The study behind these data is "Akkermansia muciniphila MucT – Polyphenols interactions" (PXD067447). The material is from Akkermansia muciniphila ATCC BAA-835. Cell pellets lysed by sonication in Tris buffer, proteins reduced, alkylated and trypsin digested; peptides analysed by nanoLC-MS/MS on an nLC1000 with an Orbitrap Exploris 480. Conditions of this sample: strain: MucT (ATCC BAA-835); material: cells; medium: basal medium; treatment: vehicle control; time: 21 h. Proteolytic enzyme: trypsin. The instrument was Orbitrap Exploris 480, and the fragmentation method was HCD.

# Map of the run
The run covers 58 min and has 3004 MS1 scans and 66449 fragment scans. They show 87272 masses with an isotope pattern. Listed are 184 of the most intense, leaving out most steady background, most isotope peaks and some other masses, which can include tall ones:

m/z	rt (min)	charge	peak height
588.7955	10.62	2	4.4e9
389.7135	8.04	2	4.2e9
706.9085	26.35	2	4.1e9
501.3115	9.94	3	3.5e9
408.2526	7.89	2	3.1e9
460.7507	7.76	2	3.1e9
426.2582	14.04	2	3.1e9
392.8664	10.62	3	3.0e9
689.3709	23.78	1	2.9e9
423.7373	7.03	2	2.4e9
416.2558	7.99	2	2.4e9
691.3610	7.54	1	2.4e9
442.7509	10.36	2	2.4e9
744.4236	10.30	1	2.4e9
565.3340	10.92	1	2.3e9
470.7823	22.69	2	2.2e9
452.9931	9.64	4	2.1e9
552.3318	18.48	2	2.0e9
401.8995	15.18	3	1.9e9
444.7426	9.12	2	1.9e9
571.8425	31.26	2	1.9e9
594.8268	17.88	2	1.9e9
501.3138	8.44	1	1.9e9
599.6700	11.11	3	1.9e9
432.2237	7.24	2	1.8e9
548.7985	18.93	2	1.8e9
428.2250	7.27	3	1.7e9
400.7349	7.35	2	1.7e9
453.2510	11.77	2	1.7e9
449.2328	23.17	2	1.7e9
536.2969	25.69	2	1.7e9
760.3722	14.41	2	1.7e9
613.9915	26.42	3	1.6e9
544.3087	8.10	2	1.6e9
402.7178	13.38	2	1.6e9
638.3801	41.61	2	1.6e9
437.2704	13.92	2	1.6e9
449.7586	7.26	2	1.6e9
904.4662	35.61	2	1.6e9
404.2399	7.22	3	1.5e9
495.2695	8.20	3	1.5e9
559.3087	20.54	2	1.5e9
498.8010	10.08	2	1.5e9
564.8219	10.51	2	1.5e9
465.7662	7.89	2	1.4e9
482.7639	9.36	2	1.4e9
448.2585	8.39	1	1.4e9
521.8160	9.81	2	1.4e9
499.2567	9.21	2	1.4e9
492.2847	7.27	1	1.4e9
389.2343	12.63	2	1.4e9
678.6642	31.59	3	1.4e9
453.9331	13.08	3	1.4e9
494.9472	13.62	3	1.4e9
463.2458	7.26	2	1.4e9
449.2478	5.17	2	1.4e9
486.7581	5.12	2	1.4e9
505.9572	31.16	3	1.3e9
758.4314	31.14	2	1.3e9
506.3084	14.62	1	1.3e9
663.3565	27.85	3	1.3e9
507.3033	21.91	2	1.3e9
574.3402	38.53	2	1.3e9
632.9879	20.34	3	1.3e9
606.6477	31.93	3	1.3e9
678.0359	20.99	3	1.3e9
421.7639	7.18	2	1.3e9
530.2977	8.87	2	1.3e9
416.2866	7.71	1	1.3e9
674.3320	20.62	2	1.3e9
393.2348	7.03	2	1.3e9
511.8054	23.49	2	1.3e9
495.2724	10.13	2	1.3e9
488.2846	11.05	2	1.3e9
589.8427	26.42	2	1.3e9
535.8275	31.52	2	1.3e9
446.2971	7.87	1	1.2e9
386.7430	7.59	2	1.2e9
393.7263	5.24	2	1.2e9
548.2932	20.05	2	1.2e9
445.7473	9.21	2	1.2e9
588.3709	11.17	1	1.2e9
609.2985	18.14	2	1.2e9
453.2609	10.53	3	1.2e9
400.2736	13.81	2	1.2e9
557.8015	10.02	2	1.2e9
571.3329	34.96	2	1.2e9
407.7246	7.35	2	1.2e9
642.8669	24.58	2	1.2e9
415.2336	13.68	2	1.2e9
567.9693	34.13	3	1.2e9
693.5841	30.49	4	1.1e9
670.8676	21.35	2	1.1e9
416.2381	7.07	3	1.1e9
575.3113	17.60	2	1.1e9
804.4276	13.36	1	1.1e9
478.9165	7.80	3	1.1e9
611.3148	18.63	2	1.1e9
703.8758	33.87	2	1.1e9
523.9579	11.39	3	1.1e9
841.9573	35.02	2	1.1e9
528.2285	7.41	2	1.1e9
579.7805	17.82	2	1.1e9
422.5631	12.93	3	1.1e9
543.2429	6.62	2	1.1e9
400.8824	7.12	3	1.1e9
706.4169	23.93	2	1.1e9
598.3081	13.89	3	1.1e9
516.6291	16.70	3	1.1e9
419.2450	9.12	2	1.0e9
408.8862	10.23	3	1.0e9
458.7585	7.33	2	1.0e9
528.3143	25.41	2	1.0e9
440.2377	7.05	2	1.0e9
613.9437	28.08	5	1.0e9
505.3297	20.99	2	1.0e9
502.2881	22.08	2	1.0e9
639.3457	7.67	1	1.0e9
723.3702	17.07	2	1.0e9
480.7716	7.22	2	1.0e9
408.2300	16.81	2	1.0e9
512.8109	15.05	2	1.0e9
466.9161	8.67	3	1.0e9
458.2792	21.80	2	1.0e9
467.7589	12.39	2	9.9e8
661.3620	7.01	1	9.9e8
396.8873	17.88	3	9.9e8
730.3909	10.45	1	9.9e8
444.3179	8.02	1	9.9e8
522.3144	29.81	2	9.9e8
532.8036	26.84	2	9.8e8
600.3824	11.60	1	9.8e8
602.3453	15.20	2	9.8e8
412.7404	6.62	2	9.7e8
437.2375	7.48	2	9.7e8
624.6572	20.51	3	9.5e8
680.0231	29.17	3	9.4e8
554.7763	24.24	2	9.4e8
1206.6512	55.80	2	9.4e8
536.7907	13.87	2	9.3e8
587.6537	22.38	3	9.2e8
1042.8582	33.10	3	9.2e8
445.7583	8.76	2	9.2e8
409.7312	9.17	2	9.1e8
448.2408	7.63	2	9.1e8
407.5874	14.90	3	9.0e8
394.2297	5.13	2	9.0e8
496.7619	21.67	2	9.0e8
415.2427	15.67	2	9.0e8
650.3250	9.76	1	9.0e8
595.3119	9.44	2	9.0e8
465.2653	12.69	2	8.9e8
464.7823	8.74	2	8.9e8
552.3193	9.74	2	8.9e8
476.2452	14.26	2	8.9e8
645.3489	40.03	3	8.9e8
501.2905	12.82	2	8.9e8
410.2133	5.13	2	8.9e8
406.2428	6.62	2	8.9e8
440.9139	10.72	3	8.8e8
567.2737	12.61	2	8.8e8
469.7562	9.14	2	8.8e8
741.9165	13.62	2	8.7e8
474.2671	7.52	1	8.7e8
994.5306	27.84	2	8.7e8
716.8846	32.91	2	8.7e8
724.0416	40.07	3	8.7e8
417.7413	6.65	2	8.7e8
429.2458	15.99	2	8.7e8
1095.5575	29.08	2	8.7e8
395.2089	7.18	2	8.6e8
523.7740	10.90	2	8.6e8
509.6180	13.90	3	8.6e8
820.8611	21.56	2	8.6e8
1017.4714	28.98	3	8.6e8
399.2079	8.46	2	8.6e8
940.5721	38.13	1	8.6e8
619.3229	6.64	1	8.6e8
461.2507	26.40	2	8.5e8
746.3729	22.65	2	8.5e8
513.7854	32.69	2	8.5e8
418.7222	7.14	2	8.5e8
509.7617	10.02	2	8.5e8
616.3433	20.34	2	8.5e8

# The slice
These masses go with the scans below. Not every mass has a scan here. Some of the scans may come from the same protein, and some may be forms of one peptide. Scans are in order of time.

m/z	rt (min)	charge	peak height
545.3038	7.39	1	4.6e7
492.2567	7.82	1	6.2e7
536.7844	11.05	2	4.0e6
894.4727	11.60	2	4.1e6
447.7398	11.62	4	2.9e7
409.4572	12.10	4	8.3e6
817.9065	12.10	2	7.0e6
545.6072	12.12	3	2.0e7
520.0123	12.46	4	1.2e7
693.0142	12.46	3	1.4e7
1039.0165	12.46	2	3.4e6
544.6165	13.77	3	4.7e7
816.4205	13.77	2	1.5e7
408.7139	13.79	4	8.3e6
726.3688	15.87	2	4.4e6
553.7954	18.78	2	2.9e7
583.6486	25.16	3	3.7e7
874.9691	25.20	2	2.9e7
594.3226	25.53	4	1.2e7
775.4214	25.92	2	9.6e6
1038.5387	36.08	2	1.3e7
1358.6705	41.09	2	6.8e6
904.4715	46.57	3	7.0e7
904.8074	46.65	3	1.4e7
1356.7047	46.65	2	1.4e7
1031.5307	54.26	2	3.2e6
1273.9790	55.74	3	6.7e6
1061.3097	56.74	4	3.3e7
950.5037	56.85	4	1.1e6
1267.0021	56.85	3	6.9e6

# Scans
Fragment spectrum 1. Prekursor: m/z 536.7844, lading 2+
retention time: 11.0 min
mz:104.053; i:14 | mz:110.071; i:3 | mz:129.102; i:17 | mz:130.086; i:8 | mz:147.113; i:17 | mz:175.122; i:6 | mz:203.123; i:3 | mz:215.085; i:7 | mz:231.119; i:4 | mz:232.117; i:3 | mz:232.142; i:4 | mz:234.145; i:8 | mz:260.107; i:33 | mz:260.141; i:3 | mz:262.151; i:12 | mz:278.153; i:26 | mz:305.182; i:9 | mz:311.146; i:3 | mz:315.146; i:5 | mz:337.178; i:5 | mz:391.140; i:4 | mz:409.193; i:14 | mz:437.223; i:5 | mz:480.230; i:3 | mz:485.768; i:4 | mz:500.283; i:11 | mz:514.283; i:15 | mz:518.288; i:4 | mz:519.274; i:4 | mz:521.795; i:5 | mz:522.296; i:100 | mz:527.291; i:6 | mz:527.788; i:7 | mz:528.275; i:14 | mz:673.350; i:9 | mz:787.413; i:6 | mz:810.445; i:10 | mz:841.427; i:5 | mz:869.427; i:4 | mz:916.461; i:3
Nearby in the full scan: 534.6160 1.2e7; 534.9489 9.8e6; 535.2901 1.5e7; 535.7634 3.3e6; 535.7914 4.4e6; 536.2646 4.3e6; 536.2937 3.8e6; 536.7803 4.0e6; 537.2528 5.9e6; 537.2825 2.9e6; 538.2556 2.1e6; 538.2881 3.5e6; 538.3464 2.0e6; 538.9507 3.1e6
Top hit: REPVVMEGR
Confidence: very likely
Alternative assignments: none
Matched peaks: 104.053 [imm M]; 175.122 [y1]; 232.142 [y2]; 337.178 [y6-NH3 2+]; 527.788 [parent-H2O 2+]; 528.275 [parent-NH3 2+]; 673.350 [y6-NH3]; 787.413 [y7]; 841.427 [b7]; 916.461 [y8]

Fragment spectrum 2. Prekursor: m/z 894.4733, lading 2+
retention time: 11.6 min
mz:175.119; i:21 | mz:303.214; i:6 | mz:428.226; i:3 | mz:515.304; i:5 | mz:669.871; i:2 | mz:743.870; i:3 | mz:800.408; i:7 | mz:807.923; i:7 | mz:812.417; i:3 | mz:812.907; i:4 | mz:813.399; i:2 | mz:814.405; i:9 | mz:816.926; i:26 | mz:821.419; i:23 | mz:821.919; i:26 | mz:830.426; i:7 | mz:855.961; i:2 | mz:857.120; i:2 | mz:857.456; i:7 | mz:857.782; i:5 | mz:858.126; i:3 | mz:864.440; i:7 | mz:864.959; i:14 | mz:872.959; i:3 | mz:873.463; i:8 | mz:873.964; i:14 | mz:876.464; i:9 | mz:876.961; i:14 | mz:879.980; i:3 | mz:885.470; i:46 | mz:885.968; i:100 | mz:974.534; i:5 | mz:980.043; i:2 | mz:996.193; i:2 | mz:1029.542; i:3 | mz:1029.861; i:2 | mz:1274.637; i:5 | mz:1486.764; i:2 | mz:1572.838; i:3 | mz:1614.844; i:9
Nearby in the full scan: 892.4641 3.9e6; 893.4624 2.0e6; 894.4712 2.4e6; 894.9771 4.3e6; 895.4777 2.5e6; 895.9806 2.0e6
Top hit: RAAEGLTDSIAERDRK
Confidence: very likely
Alternative assignments: none
Matched peaks: 303.214 [y2]; 428.226 [b4]; 812.417 [b15-H2O 2+]; 812.907 [b15-NH3 2+]; 814.405 [b8]; 821.419 [b15 2+]; 821.919 [b15 2+ 13C]; 885.470 [parent-H2O 2+]; 974.534 [y8]

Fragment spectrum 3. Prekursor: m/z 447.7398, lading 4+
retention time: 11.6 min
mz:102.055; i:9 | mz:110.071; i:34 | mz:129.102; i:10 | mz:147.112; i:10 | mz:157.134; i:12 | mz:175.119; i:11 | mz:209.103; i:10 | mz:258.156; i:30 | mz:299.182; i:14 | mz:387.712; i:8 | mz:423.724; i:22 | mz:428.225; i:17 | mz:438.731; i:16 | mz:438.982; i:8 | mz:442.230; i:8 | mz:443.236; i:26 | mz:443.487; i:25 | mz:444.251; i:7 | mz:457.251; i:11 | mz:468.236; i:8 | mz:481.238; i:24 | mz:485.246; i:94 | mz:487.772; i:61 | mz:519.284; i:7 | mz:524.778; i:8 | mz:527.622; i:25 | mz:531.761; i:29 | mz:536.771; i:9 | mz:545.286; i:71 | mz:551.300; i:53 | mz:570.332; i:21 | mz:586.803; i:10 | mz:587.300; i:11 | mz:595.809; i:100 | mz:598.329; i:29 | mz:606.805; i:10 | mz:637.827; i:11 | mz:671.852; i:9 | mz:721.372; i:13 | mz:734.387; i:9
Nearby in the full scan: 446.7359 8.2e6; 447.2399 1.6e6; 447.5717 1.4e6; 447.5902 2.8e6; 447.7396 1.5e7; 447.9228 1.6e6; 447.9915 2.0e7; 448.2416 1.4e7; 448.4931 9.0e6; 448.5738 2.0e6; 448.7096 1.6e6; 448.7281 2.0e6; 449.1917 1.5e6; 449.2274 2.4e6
Top hit: RAAEGLTDSIAERDRK
Confidence: near certain
Alternative assignments: none
Matched peaks: 102.055 [imm E]; 129.102 [y1-H2O]; 147.112 [y1]; 299.182 [b3]; 387.712 [y6 2+]; 428.225 [b4]; 443.236 [parent-H2O 4+]; 443.487 [parent-NH3 4+]; 444.251 [y7 2+]; 457.251 [a5]; 485.246 [b5]; 487.772 [y8 2+]; 536.771 [y9-NH3 2+]; 545.286 [y9 2+]; 570.332 [a6]; 586.803 [y10-H2O 2+]; 587.300 [y10-NH3 2+]; 595.809 [y10 2+]; 598.329 [b6]; 671.852 [y12-H2O 2+]

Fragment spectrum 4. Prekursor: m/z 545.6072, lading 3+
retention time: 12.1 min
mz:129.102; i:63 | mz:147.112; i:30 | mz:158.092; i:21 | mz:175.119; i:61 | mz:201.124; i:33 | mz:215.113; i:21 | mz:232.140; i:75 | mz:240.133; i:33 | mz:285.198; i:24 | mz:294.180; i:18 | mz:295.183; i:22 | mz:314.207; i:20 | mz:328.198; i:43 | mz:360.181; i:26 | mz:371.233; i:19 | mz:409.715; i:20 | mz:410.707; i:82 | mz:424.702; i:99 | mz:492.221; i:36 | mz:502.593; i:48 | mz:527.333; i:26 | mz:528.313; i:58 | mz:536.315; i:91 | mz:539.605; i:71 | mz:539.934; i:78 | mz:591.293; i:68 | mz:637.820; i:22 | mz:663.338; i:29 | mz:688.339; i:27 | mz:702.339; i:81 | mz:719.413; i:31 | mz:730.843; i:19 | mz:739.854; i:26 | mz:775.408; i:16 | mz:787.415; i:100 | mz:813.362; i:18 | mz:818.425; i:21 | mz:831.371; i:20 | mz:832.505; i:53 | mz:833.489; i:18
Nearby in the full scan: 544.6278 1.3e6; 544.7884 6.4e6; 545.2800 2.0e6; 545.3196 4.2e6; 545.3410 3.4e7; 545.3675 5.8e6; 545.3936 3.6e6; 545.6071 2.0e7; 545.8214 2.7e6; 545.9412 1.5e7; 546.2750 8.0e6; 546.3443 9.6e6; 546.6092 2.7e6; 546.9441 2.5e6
Relative to scan 1, this peptide measures about 562.25 Da heavier. Recurring here: that scan's y1, y2 and y7.
Top hit: EYNRREPVVMEGR
Confidence: near certain
Alternative assignments: none
Matched peaks: 158.092 [y1-NH3]; 175.119 [y1]; 215.113 [y2-NH3]; 232.140 [y2]; 360.181 [b5 2+]; 424.702 [b6 2+]; 492.221 [y4]; 502.593 [y12 3+]; 539.605 [parent-H2O 3+]; 539.934 [parent-NH3 3+]; 591.293 [y5]; 637.820 [b10 2+]; 663.338 [y11-NH3 2+]; 702.339 [b11 2+]; 730.843 [b12 2+]; 787.415 [y7]; 831.371 [b6-NH3]

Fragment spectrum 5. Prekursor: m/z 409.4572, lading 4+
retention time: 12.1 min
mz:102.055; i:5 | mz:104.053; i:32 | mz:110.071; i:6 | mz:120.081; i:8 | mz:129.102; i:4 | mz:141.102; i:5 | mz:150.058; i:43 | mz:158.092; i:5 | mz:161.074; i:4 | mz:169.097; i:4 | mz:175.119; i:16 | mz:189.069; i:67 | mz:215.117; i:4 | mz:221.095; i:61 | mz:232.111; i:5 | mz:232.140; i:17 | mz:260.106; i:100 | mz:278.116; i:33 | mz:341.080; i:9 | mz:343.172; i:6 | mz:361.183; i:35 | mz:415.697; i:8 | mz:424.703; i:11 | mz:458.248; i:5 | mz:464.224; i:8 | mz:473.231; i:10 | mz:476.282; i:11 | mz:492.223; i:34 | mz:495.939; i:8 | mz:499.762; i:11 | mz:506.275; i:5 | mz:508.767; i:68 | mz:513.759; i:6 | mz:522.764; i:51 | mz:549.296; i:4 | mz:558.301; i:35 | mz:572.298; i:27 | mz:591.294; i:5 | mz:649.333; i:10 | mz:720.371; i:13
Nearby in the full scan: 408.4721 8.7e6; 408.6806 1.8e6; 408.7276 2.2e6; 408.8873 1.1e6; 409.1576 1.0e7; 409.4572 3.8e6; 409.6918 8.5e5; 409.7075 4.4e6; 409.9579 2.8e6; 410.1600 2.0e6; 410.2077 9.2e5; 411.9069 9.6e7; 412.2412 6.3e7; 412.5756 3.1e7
The same neutral mass as scan 4, in a different charge state and at about the same time. The peaks in common include that scan's b6 2+, y1, y2, y4 and y5.
Top hit: EYNRREPVVMEGR
Confidence: near certain
Alternative assignments: none
Matched peaks: 102.055 [a1]; 104.053 [imm M]; 158.092 [y1-NH3]; 175.119 [y1]; 215.117 [y2-NH3]; 232.140 [y2]; 343.172 [y3-H2O]; 361.183 [y3]; 415.697 [b6-H2O 2+]; 424.703 [b6 2+]; 464.224 [b7-H2O 2+]; 473.231 [b7 2+]; 492.223 [y4]; 513.759 [b8-H2O 2+]; 522.764 [b8 2+]; 572.298 [b9 2+]; 591.294 [y5]

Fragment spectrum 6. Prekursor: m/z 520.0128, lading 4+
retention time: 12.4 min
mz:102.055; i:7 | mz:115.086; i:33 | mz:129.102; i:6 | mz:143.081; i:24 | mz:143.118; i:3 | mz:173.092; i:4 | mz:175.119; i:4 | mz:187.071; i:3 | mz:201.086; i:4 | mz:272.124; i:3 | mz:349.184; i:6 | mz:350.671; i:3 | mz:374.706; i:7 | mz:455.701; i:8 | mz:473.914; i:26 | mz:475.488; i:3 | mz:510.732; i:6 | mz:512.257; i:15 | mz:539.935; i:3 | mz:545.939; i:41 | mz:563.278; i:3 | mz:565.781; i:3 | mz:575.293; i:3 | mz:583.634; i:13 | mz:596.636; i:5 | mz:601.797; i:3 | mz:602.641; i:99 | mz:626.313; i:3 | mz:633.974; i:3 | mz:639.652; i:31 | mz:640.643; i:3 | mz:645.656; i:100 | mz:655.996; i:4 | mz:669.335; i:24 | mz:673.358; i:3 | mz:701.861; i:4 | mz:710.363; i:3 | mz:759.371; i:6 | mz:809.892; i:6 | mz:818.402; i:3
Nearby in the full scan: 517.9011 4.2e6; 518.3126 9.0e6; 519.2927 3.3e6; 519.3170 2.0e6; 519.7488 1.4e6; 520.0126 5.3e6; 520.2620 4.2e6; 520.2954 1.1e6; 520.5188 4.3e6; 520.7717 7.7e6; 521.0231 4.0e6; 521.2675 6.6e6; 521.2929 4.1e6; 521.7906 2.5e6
Top hit: AAEGLTDSIAERDRKDSSR
Confidence: near certain
Alternative assignments: none
Matched peaks: 102.055 [imm E]; 115.086 [a2]; 143.081 [b2]; 173.092 [int AE-CO]; 175.119 [y1]; 187.071 [int EG]; 201.086 [int AE]; 272.124 [b3]; 349.184 [y3]; 374.706 [y6 2+]; 473.914 [y12 3+]; 512.257 [y13 3+]; 545.939 [y14 3+]; 565.781 [y9-H2O 2+]; 583.634 [y15 3+]; 601.797 [y10-NH3 2+]; 602.641 [y16 3+]; 645.656 [y17 3+]; 669.335 [y18 3+]; 701.861 [y12-NH3 2+]; 710.363 [y12 2+]; 759.371 [y13-NH3 2+]; 809.892 [y14-NH3 2+]; 818.402 [y14 2+]

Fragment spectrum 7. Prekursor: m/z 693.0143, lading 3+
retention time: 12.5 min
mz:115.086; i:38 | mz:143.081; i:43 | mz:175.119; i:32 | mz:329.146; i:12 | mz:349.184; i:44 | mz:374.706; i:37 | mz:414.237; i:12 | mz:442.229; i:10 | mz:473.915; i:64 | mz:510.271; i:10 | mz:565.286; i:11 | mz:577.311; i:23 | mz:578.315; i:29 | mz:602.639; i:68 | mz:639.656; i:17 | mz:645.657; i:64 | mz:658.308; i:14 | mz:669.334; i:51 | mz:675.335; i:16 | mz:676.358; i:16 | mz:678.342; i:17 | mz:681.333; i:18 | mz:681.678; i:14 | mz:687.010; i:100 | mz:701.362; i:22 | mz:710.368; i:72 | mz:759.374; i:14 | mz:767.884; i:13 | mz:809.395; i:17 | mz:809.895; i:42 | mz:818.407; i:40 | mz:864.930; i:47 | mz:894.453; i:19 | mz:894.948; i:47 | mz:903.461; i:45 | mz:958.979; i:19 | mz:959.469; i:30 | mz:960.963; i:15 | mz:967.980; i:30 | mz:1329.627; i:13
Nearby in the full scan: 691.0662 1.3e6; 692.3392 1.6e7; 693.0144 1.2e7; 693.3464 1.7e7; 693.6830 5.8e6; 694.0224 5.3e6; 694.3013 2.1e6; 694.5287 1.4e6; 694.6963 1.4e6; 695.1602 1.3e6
Same neutral mass as scan 6, in a different charge state and at about the same time. The peaks in common include scan 6's y1, y3, y6 2+, y12 2+, y14 2+, y16 3+, y17 3+ and y18 3+.
Top hit: AAEGLTDSIAERDRKDSSR
Confidence: near certain
Alternative assignments: none
Matched peaks: 115.086 [a2]; 143.081 [b2]; 175.119 [y1]; 329.146 [b4]; 349.184 [y3]; 374.706 [y6 2+]; 414.237 [a5]; 442.229 [b5]; 510.271 [y8 2+]; 602.639 [y16 3+]; 645.657 [y17 3+]; 658.308 [b7]; 669.334 [y18 3+]; 687.010 [parent-H2O 3+]; 701.362 [y12-H2O 2+]; 710.368 [y12 2+]; 759.374 [y13-NH3 2+]; 767.884 [y13 2+]; 809.395 [y14-H2O 2+]; 809.895 [y14-NH3 2+]; 818.407 [y14 2+]; 864.930 [b16 2+]; 894.453 [y16-H2O 2+]; 894.948 [y16-NH3 2+]; 903.461 [y16 2+]; 958.979 [y17-H2O 2+]; 959.469 [y17-NH3 2+]; 967.980 [y17 2+]; 1329.627 [b13]

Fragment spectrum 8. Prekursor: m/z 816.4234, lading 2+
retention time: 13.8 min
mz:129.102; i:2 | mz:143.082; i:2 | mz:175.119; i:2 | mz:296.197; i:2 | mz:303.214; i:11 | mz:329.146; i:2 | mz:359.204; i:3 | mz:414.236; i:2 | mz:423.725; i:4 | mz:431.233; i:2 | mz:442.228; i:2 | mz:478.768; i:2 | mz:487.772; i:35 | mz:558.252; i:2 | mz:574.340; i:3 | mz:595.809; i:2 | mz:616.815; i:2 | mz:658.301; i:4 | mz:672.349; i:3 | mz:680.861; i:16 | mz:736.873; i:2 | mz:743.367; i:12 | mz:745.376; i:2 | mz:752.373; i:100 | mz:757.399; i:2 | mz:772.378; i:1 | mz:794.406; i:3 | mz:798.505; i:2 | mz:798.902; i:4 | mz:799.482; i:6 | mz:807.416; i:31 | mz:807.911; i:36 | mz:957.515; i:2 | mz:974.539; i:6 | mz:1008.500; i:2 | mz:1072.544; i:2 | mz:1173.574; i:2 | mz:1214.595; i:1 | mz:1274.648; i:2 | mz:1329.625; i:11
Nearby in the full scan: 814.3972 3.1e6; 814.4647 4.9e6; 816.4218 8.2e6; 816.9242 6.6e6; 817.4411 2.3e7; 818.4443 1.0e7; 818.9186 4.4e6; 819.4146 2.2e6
Relative to scan 3, this peptide measures about 156.10 Da lighter. Recurring here: that scan's y8 2+ and y10 2+. Shifted by that mass: that scan's b3 to 143.082 (b2 here), b5 to 329.146 (b4 here), b6 to 442.228 (b5 here).
Top hit: AAEGLTDSIAERDRK
Confidence: near certain
Alternative assignments: none
Matched peaks: 129.102 [y1-H2O]; 143.082 [b2]; 303.214 [y2]; 329.146 [b4]; 414.236 [a5]; 442.228 [b5]; 478.768 [y8-H2O 2+]; 487.772 [y8 2+]; 574.340 [y4]; 595.809 [y10 2+]; 658.301 [b7]; 672.349 [y12-NH3 2+]; 680.861 [y12 2+]; 736.873 [y13-NH3 2+]; 743.367 [b14 2+]; 745.376 [y13 2+]; 757.399 [y6-NH3]; 807.416 [parent-H2O 2+]; 807.911 [parent-NH3 2+]; 957.515 [y8-NH3]; 974.539 [y8]; 1072.544 [y9-NH3]; 1173.574 [y10-NH3]; 1214.595 [b12]; 1329.625 [b13]

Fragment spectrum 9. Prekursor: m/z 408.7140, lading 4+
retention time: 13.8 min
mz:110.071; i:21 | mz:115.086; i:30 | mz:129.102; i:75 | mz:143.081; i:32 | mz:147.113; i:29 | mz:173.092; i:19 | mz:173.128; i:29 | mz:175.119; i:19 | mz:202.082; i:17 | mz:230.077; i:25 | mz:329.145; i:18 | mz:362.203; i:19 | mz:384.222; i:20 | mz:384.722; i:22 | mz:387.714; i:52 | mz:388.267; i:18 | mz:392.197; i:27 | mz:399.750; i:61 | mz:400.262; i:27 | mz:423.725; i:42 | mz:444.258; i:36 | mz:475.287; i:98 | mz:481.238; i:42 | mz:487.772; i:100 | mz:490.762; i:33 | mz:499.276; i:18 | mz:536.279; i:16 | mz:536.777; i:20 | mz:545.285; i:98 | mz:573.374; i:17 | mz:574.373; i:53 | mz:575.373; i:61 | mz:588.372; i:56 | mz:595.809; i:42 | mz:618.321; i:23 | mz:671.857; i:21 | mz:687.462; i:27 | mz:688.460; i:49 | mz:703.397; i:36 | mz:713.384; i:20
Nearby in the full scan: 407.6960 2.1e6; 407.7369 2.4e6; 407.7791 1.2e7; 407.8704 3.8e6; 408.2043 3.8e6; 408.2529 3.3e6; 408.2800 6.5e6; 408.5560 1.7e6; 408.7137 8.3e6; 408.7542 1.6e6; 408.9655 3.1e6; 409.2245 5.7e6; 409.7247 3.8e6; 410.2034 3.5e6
Same neutral mass as scan 8, at another charge and at about the same time. The peaks in common include that scan's b2, b4, y8 2+ and y10 2+.
Top hit: AAEGLTDSIAERDRK
Confidence: near certain
Alternative assignments: none
Matched peaks: 115.086 [a2]; 129.102 [y1-H2O]; 143.081 [b2]; 147.113 [y1]; 329.145 [b4]; 387.714 [y6 2+]; 444.258 [y7 2+]; 487.772 [y8 2+]; 536.279 [y9-H2O 2+]; 536.777 [y9-NH3 2+]; 545.285 [y9 2+]; 595.809 [y10 2+]; 671.857 [y12-H2O 2+]

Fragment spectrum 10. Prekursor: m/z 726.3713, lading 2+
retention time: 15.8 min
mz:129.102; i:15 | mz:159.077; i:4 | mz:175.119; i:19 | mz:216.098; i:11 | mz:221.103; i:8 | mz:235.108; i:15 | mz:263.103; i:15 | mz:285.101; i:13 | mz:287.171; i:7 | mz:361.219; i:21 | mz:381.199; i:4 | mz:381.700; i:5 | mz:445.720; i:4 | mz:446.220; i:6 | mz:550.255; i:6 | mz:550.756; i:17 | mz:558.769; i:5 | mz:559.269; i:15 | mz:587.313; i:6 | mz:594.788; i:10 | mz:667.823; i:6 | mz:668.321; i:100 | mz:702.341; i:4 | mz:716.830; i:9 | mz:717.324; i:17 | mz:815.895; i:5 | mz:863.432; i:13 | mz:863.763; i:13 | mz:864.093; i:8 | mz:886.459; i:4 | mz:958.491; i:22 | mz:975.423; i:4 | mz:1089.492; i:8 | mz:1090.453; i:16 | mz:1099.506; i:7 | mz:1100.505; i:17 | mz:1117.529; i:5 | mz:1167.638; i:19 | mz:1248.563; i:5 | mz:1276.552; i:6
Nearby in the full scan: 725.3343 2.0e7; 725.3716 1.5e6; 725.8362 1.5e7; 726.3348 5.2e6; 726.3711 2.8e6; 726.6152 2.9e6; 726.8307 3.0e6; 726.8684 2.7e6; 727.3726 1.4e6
Top hit: M[Oxidation]HPAIAIDGPAASGK
Confidence: very likely
Alternative assignments: none
Matched peaks: 129.102 [y1-H2O]; 221.103 [b2-CH4SO]; 285.101 [b2]; 587.313 [y7]; 702.341 [y8]; 886.459 [y10]; 1167.638 [y13]

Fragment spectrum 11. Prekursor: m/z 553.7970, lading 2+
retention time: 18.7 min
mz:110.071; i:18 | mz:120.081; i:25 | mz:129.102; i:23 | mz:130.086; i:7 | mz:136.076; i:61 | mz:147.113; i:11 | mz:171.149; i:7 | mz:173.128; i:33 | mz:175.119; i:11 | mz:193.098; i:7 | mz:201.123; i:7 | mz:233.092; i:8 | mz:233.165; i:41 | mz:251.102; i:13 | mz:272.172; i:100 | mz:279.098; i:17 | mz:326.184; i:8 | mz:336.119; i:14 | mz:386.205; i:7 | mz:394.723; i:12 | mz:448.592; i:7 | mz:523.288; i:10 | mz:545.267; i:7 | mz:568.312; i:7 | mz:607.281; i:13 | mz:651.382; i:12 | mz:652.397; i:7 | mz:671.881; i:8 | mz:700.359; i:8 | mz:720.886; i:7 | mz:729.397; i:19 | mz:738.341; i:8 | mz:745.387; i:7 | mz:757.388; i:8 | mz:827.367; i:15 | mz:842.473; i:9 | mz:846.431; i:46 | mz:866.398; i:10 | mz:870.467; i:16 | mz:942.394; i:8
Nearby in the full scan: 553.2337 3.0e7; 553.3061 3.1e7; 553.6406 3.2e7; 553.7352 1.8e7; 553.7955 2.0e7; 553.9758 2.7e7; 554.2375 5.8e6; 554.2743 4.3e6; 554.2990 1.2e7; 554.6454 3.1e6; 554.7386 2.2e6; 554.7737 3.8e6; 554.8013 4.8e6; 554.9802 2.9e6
Top hit: FITDNIQQK
Confidence: very likely
Alternative assignments: none
Matched peaks: 120.081 [imm F]; 129.102 [y1-H2O]; 130.086 [y1-NH3]; 147.113 [y1]; 233.165 [a2]; 386.205 [y3-NH3]; 745.387 [y6]; 846.431 [y7]
Probable co-eluting peptide: SLDLRDGIHKVNYK/3 at m/z 553.31, with 201.123 [b2]; 523.288 [y4]; 651.382 [y5]; 700.359 [b6]; 757.388 [b7]; 870.467 [b8]

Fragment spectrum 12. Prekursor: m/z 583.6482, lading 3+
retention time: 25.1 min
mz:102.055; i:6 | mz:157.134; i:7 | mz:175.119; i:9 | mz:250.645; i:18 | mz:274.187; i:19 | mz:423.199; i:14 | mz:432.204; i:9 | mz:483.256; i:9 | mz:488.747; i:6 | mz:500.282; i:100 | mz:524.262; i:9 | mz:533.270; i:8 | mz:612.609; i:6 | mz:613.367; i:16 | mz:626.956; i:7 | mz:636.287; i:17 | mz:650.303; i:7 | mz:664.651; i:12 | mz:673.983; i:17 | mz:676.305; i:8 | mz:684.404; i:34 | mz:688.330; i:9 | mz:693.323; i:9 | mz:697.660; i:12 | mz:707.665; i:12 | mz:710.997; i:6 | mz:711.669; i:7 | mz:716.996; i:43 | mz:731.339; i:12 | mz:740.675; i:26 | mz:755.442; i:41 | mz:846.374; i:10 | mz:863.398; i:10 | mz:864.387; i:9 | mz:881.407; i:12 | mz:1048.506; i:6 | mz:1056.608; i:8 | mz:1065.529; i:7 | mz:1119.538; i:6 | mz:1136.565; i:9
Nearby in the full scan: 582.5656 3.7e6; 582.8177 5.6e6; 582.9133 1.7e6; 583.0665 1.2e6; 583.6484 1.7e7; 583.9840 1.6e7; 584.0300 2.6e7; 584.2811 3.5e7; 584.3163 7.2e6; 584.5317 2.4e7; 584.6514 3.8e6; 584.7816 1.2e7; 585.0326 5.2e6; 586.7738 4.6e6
Top hit: QVNDHVSTIAAIPEVR
Confidence: near certain
Alternative assignments: none
Matched peaks: 102.055 [imm E]; 175.119 [y1]; 250.645 [y4 2+]; 274.187 [y2]; 432.204 [b8-H2O 2+]; 483.256 [y4-NH3]; 488.747 [b9-H2O 2+]; 500.282 [y4]; 524.262 [b10-H2O 2+]; 533.270 [b10 2+]; 613.367 [y5]; 676.305 [b6-NH3]; 684.404 [y6]; 755.442 [y7]; 863.398 [b8-H2O]; 864.387 [b8-NH3]; 881.407 [b8]; 1048.506 [b10-NH3]; 1056.608 [y10]; 1065.529 [b10]; 1119.538 [b11-NH3]; 1136.565 [b11]

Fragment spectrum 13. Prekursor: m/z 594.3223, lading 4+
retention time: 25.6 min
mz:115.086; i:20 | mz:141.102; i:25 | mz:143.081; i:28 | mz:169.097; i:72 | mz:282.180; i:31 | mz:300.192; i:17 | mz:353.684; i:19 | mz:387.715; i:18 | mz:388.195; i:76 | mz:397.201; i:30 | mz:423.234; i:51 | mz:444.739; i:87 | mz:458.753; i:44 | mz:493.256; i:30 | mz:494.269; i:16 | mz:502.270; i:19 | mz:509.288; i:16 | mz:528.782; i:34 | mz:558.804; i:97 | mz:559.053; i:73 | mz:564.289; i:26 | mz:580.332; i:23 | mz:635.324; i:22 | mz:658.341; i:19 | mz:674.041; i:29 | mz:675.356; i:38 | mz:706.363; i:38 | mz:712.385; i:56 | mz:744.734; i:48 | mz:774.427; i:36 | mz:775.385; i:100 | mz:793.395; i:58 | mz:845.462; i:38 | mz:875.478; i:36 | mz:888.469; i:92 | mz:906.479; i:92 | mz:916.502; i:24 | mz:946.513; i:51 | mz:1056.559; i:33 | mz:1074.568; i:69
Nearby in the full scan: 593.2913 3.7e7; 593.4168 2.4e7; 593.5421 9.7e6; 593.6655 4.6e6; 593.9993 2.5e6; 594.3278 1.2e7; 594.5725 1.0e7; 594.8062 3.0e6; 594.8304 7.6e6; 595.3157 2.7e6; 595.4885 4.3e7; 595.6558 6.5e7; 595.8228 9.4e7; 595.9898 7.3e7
Top hit: none found

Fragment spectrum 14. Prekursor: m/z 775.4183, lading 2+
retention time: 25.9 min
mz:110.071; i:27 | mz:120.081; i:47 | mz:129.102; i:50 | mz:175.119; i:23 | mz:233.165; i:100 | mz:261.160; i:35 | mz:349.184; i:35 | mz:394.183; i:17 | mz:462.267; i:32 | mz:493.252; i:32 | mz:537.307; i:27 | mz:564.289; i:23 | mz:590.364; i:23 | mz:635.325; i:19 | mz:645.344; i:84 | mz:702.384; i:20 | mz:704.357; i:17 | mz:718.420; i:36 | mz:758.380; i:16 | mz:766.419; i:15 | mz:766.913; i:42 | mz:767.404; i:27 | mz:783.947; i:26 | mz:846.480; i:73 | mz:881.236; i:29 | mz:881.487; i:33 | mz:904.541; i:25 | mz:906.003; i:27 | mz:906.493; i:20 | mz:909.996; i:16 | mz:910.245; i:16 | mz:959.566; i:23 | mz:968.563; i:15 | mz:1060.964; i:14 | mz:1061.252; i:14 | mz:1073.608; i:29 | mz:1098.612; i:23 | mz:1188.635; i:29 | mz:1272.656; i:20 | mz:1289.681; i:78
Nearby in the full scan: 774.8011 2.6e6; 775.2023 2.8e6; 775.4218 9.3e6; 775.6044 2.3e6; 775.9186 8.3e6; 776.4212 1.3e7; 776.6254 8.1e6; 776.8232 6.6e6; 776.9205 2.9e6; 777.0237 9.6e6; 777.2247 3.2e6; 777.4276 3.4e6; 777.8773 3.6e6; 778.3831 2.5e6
Compared with scan 11, the neutral mass is about 443.24 Da heavier. Moved by the same mass: that scan's y1 to 590.364 (y5 here), y6 to 1188.635 (y10 here), y7 to 1289.681 (y11 here).
Top hit: FITDNIQQKLSSR
Confidence: near certain
Alternative assignments: none
Matched peaks: 120.081 [imm F]; 175.119 [y1]; 233.165 [a2]; 261.160 [b2]; 349.184 [y3]; 462.267 [y4]; 537.307 [y9 2+]; 590.364 [y5]; 645.344 [y11 2+]; 704.357 [b6]; 718.420 [y6]; 766.419 [parent-H2O 2+]; 766.913 [parent-NH3 2+]; 846.480 [y7]; 959.566 [y8]; 1073.608 [y9]; 1188.635 [y10]; 1272.656 [y11-NH3]; 1289.681 [y11]

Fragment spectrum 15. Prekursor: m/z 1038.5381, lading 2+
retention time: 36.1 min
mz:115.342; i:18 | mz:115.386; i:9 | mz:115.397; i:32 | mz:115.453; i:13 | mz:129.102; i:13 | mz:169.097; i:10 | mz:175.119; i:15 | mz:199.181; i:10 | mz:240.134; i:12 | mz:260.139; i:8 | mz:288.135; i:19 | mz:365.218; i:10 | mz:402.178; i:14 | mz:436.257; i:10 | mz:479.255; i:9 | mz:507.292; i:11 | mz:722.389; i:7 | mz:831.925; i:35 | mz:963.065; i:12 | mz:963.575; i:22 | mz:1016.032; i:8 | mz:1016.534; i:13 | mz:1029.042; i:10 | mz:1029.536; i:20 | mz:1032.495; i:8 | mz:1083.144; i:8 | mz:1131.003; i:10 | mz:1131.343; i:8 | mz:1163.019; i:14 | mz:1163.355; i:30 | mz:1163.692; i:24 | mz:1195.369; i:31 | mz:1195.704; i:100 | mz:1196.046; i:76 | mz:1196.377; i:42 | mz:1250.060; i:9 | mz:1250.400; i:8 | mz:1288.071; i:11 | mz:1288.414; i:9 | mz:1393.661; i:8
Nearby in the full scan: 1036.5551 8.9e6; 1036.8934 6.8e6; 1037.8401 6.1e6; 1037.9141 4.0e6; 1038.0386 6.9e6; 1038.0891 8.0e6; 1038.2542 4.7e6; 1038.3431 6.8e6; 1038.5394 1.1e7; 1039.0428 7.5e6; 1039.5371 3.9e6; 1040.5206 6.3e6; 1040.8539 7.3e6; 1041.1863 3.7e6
Top hit: LIADRLGYTFINTGAMYR via the M+1 peak
Confidence: toss-up
Alternative assignments: none
Matched peaks: 175.119 [y1]; 199.181 [a2]; 831.925 [y14 2+]; 1029.042 [parent-H2O 2+]; 1029.536 [parent-NH3 2+]; 1393.661 [y12]

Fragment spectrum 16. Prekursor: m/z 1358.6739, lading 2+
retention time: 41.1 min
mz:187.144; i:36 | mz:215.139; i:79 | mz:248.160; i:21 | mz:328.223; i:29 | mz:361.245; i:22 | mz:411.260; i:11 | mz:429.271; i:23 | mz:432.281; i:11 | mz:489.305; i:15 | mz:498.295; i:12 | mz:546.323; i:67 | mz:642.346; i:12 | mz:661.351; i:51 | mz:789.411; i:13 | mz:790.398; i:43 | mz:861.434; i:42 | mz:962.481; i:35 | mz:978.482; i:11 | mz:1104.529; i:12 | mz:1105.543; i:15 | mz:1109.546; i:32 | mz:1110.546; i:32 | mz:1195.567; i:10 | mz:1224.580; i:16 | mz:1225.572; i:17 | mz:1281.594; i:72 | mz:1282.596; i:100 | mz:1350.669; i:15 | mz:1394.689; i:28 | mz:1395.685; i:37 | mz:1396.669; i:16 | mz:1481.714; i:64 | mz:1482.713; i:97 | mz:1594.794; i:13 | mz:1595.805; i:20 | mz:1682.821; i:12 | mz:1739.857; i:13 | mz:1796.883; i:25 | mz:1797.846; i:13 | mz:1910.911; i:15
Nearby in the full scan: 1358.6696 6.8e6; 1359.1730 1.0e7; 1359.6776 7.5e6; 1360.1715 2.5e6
Top hit: TLITSSGFNGGSISLGDFTAEDGGALTK
Confidence: near certain
Alternative assignments: none
Matched peaks: 187.144 [a2]; 215.139 [b2]; 248.160 [y2]; 328.223 [b3]; 361.245 [y3]; 411.260 [b4-H2O]; 429.271 [b4]; 432.281 [y4]; 489.305 [y5]; 498.295 [b5-H2O]; 546.323 [y6]; 642.346 [b7-H2O]; 661.351 [y7]; 789.411 [b8-H2O]; 790.398 [y8]; 861.434 [y9]; 962.481 [y10]; 978.482 [b10]; 1104.529 [b12-H2O]; 1109.546 [y11]; 1110.546 [y11 13C]; 1224.580 [y12]; 1281.594 [y13]; 1282.596 [y13 13C]; 1394.689 [y14]; 1395.685 [y14 13C]; 1481.714 [y15]; 1482.713 [y15 13C]; 1594.794 [y16]; 1595.805 [y16 13C]

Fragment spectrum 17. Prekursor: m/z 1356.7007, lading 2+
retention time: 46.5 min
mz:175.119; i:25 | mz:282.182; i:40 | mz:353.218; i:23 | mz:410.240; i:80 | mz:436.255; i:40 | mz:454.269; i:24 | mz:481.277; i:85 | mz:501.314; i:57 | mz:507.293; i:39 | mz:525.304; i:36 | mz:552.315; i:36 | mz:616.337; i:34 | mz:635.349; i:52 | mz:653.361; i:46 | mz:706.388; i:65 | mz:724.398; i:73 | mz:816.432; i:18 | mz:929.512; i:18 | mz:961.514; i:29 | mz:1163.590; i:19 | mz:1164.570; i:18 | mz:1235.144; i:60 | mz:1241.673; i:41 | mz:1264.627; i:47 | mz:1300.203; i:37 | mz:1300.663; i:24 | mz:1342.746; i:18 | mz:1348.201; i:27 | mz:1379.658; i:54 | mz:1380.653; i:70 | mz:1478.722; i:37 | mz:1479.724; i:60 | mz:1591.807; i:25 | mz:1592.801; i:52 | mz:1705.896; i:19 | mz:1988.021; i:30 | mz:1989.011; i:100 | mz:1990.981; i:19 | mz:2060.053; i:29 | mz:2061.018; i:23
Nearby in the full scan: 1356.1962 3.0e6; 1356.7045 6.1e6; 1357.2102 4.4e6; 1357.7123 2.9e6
Top hit: ATAPLAQAPDALLVDTSDMTIDQVVR via the M+1 peak
Confidence: near certain
Alternative assignments: none
Matched peaks: 175.119 [y1]; 282.182 [int APL]; 353.218 [int APLA]; 410.240 [int PLAQ]; 436.255 [b5-H2O]; 454.269 [b5]; 481.277 [int PLAQA]; 501.314 [y4]; 507.293 [b6-H2O]; 525.304 [b6]; 616.337 [y5]; 635.349 [b7-H2O]; 653.361 [b7]; 706.388 [b8-H2O]; 724.398 [b8]; 961.514 [y8]; 1163.590 [y10]; 1264.627 [y11]; 1379.658 [y12]; 1380.653 [y12 13C]; 1478.722 [y13]; 1479.724 [y13 13C]; 1591.807 [y14]; 1592.801 [y14 13C]; 1988.021 [y18]; 1989.011 [y18 13C]

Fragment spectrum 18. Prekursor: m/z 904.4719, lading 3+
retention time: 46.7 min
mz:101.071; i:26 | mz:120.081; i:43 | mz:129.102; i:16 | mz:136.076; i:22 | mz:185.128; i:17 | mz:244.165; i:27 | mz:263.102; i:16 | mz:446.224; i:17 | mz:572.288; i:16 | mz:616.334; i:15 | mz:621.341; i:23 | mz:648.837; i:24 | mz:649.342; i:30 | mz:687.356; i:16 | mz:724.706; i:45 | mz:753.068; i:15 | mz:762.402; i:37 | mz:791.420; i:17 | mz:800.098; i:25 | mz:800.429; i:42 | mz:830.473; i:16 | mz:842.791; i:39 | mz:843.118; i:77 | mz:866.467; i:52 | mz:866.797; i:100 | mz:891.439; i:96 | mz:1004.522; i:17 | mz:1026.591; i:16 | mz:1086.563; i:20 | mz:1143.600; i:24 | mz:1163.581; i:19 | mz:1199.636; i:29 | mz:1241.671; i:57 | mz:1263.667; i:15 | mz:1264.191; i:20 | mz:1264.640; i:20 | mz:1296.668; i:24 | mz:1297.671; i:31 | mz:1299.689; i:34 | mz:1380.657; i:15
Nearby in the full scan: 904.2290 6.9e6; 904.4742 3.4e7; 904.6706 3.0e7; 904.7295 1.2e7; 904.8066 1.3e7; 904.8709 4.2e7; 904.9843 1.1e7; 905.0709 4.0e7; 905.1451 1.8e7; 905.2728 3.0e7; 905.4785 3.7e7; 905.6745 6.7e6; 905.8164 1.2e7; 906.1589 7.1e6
Top hit: ATAPLAQAPDALLVDTSDMTIDQVVR
Confidence: toss-up
Alternative assignments: none
Matched peaks: 101.071 [imm Q]; 616.334 [y5]; 830.473 [y7]; 1163.581 [y10]; 1264.640 [y11]

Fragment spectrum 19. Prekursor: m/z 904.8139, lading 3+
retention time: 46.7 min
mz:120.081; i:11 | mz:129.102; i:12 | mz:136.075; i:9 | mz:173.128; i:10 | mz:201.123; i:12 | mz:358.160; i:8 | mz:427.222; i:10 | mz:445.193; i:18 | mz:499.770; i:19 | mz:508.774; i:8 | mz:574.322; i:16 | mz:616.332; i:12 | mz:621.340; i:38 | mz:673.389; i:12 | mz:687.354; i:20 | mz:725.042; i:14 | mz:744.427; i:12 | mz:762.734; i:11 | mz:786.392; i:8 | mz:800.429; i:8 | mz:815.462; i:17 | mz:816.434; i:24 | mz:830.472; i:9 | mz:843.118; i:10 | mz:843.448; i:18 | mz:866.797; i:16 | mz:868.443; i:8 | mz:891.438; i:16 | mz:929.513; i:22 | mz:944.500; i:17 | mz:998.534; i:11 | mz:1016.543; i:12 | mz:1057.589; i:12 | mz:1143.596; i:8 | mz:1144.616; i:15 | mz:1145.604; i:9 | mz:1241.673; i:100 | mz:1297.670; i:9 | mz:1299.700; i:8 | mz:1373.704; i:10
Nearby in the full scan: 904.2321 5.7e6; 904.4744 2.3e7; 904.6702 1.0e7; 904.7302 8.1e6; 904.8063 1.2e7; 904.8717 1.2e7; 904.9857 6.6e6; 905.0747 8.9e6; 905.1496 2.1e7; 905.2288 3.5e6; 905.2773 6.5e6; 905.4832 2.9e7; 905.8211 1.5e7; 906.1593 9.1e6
Top hit: ATAPLAQAPDALLVDTSDMTIDQVVR via the M+1 peak
Confidence: toss-up
Alternative assignments: NEITYILHQLKEGRLSLEEAAER (long shot)
Matched peaks under the best match: 616.332 [y5]; 830.472 [y7]; 944.500 [y8-NH3]

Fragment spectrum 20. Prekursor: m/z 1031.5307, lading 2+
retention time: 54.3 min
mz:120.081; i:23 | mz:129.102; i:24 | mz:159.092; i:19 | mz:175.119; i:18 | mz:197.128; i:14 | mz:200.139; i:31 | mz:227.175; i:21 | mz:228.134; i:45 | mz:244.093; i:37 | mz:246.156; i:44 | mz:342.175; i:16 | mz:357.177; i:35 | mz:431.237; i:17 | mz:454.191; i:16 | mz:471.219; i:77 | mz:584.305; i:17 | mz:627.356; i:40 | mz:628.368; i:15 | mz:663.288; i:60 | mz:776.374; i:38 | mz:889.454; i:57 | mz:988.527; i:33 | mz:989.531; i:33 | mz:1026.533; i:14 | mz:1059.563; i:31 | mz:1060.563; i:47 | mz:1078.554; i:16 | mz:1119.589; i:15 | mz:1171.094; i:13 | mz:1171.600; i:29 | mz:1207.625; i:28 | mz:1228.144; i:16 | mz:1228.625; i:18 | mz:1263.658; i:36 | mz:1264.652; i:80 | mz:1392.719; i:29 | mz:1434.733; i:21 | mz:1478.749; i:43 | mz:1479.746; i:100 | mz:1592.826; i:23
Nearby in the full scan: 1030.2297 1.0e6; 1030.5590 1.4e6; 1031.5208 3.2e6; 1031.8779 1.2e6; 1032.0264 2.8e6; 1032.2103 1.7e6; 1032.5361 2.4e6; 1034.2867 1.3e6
Top hit: NLNEISQGFAVLLGNMDAR
Confidence: very likely
Alternative assignments: none
Matched peaks: 120.081 [imm F]; 175.119 [y1]; 200.139 [a2]; 227.175 [int LL]; 228.134 [b2]; 244.093 [int NE]; 246.156 [y2]; 342.175 [b3]; 357.177 [int LNE]; 454.191 [b4-NH3]; 471.219 [b4]; 584.305 [b5]; 663.288 [y6]; 776.374 [y7]; 889.454 [y8]; 988.527 [y9]; 989.531 [y9 13C]; 1059.563 [y10]; 1263.658 [y12]; 1478.749 [y14]

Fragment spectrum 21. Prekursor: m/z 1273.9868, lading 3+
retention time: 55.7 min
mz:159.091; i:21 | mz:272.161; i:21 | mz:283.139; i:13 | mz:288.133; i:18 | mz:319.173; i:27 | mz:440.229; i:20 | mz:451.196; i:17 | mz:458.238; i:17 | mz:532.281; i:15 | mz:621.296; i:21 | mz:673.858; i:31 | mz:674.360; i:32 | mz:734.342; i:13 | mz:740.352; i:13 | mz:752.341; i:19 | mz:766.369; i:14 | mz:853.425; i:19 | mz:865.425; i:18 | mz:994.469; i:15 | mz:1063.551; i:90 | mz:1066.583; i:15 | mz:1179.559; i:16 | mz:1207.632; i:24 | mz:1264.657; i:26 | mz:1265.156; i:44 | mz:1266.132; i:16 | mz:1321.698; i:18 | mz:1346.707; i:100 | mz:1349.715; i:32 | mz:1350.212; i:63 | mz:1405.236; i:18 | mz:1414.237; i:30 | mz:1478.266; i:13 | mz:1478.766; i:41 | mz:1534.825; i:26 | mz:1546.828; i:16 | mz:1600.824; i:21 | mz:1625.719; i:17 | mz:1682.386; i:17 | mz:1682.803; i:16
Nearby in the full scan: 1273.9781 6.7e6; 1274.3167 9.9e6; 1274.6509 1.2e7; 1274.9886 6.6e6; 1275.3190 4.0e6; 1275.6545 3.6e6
Top hit: AVTWYMLEQGINPADTAAVLESLPSVPLSFGKDGSR
Confidence: very likely
Alternative assignments: none
Matched peaks: 159.091 [imm W]; 272.161 [b3]; 283.139 [int NPA]; 288.133 [int TW]; 319.173 [y3]; 440.229 [b4-H2O]; 451.196 [int TWY]; 458.238 [b4]; 532.281 [y10 2+]; 621.296 [b5]; 673.858 [y13 2+]; 674.360 [y13 2+ 13C]; 734.342 [b6-H2O]; 752.341 [b6]; 766.369 [y7]; 853.425 [y8]; 865.425 [b7]; 994.469 [b8]; 1063.551 [y10]; 1179.559 [b10]; 1207.632 [y24 2+]; 1264.657 [y25 2+]; 1265.156 [y25 2+ 13C]; 1346.707 [y13]; 1349.715 [y27 2+]; 1350.212 [y27 2+ 13C]; 1405.236 [y28-NH3 2+]; 1478.266 [y29 2+]; 1478.766 [y29 2+ 13C]; 1534.825 [y30 2+]; 1546.828 [y15]

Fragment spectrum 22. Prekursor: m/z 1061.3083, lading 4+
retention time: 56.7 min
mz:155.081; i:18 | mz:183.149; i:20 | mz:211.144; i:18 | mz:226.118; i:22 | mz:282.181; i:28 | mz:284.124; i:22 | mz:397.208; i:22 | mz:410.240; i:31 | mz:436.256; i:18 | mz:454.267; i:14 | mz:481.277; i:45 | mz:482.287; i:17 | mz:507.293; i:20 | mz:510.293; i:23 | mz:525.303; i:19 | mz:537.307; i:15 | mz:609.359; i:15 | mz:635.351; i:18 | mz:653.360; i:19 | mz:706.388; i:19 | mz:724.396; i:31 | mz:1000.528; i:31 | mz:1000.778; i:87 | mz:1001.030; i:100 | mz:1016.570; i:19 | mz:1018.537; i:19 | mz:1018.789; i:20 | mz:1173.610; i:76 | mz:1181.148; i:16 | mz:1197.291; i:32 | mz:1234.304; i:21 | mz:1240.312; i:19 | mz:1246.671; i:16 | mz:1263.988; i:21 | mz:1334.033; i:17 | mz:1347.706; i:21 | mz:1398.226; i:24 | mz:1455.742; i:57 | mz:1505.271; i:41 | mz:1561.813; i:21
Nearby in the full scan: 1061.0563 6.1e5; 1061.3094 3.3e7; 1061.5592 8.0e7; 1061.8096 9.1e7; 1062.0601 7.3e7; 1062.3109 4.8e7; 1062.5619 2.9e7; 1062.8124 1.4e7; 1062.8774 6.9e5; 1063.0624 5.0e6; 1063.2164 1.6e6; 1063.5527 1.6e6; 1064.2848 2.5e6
Top hit: ATAPLAQAPDALLVDTSDMTIDQVVRFITDNIQQKLSSR
Confidence: very likely
Alternative assignments: none
Matched peaks: 155.081 [b2-H2O]; 183.149 [int PL-CO]; 211.144 [int PL]; 226.118 [b3-H2O]; 282.181 [int APL]; 284.124 [int APD]; 397.208 [int PDAL]; 410.240 [int PLAQ]; 436.256 [b5-H2O]; 454.267 [b5]; 481.277 [int PLAQA]; 507.293 [b6-H2O]; 510.293 [int PDALL]; 525.303 [b6]; 537.307 [y9 2+]; 609.359 [int PDALLV]; 653.360 [b7]; 706.388 [b8-H2O]; 724.396 [b8]; 1000.528 [y36 4+]; 1000.778 [y36 4+ 13C]; 1001.030 [y36 4+ 13C2]; 1016.570 [y17 2+]; 1173.610 [y31 3+]; 1181.148 [y20 2+]; 1197.291 [y32 3+]; 1246.671 [y21 2+]; 1347.706 [y23 2+]; 1398.226 [y24 2+]; 1455.742 [y25 2+]; 1505.271 [y26 2+]; 1561.813 [y27 2+]

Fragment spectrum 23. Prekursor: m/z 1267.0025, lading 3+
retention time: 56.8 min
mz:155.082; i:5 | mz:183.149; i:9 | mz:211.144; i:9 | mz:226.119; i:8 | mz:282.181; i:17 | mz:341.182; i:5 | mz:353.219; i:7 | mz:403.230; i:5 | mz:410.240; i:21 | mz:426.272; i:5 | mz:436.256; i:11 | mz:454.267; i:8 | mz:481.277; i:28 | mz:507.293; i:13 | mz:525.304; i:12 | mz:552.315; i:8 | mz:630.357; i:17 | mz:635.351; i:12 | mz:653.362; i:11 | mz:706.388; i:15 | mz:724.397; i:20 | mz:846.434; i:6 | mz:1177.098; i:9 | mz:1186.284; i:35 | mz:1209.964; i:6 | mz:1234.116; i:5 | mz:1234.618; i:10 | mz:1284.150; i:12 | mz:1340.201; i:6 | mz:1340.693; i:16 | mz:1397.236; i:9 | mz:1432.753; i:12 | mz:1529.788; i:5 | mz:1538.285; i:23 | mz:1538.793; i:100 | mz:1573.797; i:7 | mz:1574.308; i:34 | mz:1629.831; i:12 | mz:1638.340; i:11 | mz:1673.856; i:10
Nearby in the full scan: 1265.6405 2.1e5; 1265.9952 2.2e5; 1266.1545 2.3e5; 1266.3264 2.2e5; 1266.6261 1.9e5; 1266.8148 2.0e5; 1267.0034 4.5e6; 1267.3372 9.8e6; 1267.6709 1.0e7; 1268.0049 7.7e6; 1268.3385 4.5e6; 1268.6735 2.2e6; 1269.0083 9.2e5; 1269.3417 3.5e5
Relative to scan 22, the neutral mass is about 443.22 Da lighter. The peaks in common include that scan's b5, b6, b7 and b8. Shifted by that mass, divided by the ion's charge: scan 22's y25 2+ to 1234.116 (y21 2+ here), y27 2+ to 1340.201 (y23 2+ here).
Top hit: ATAPLAQAPDALLVDTSDMTIDQVVRFITDNIQQK
Confidence: very likely
Alternative assignments: none
Matched peaks: 155.082 [b2-H2O]; 226.119 [b3-H2O]; 282.181 [int APL]; 341.182 [b4]; 353.219 [int APLA]; 403.230 [y3]; 410.240 [int PLAQ]; 426.272 [a5]; 436.256 [b5-H2O]; 454.267 [b5]; 481.277 [int PLAQA]; 507.293 [b6-H2O]; 525.304 [b6]; 630.357 [y5]; 635.351 [b7-H2O]; 653.362 [b7]; 706.388 [b8-H2O]; 724.397 [b8]; 846.434 [y7]; 1234.116 [y21 2+]; 1234.618 [y21 2+ 13C]; 1340.201 [y23 2+]; 1340.693 [y23 2+ 13C]; 1529.788 [y27-NH3 2+]; 1538.285 [y27 2+]; 1573.797 [y28 2+]

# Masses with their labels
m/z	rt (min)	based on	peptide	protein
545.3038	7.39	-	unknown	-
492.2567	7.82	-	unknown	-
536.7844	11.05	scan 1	REPVVMEGR	cmk
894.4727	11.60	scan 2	RAAEGLTDSIAERDRK	cmk
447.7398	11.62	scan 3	RAAEGLTDSIAERDRK	cmk
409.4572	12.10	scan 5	EYNRREPVVMEGR	cmk
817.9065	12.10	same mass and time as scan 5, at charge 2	EYNRREPVVMEGR	cmk
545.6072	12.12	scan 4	EYNRREPVVMEGR	cmk
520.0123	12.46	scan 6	AAEGLTDSIAERDRKDSSR	cmk
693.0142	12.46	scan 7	AAEGLTDSIAERDRKDSSR	cmk
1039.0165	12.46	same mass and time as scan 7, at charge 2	AAEGLTDSIAERDRKDSSR	cmk
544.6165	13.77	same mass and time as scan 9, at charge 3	AAEGLTDSIAERDRK	cmk
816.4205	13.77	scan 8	AAEGLTDSIAERDRK	cmk
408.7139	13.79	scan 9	AAEGLTDSIAERDRK	cmk
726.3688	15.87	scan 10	M[Oxidation]HPAIAIDGPAASGK	cmk
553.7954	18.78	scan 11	FITDNIQQK	cmk
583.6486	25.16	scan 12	QVNDHVSTIAAIPEVR	cmk
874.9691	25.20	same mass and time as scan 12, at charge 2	QVNDHVSTIAAIPEVR	cmk
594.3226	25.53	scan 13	unknown	-
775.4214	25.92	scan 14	FITDNIQQKLSSR	cmk
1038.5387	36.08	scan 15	LIADRLGYTFINTGAMYR via the M+1 peak (uncertain)	cmk, if the peptide is right
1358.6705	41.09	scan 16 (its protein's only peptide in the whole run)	TLITSSGFNGGSISLGDFTAEDGGALTK	PEP-CTERM protein-sorting domain-containing protein (B2UNF4) (rests on one peptide)
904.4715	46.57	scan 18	ATAPLAQAPDALLVDTSDMTIDQVVR (uncertain)	cmk, if the peptide is right
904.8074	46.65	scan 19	ATAPLAQAPDALLVDTSDMTIDQVVR via the M+1 peak (uncertain)	cmk, if the peptide is right
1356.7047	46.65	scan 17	ATAPLAQAPDALLVDTSDMTIDQVVR via the M+1 peak	cmk
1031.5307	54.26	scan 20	NLNEISQGFAVLLGNMDAR	TolC family protein (B2UMY7)
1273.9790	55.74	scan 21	AVTWYMLEQGINPADTAAVLESLPSVPLSFGKDGSR	cmk
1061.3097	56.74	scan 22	ATAPLAQAPDALLVDTSDMTIDQVVRFITDNIQQKLSSR	cmk
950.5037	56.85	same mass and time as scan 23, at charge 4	ATAPLAQAPDALLVDTSDMTIDQVVRFITDNIQQK	cmk
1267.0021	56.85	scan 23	ATAPLAQAPDALLVDTSDMTIDQVVRFITDNIQQK	cmk

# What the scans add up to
- Scans 1, 2, 3, 4, 5, 6, 7, 8, 9, 10, 11, 12, 14, 17, 21, 22 and 23: 13 peptides of Cytidylate kinase (cmk, B2UPF4). These scans cover residues 1-15, 39-74, 92-107, 116-128 and 155-213 of its 213 residues. Scans 15, 18 and 19 may belong here too.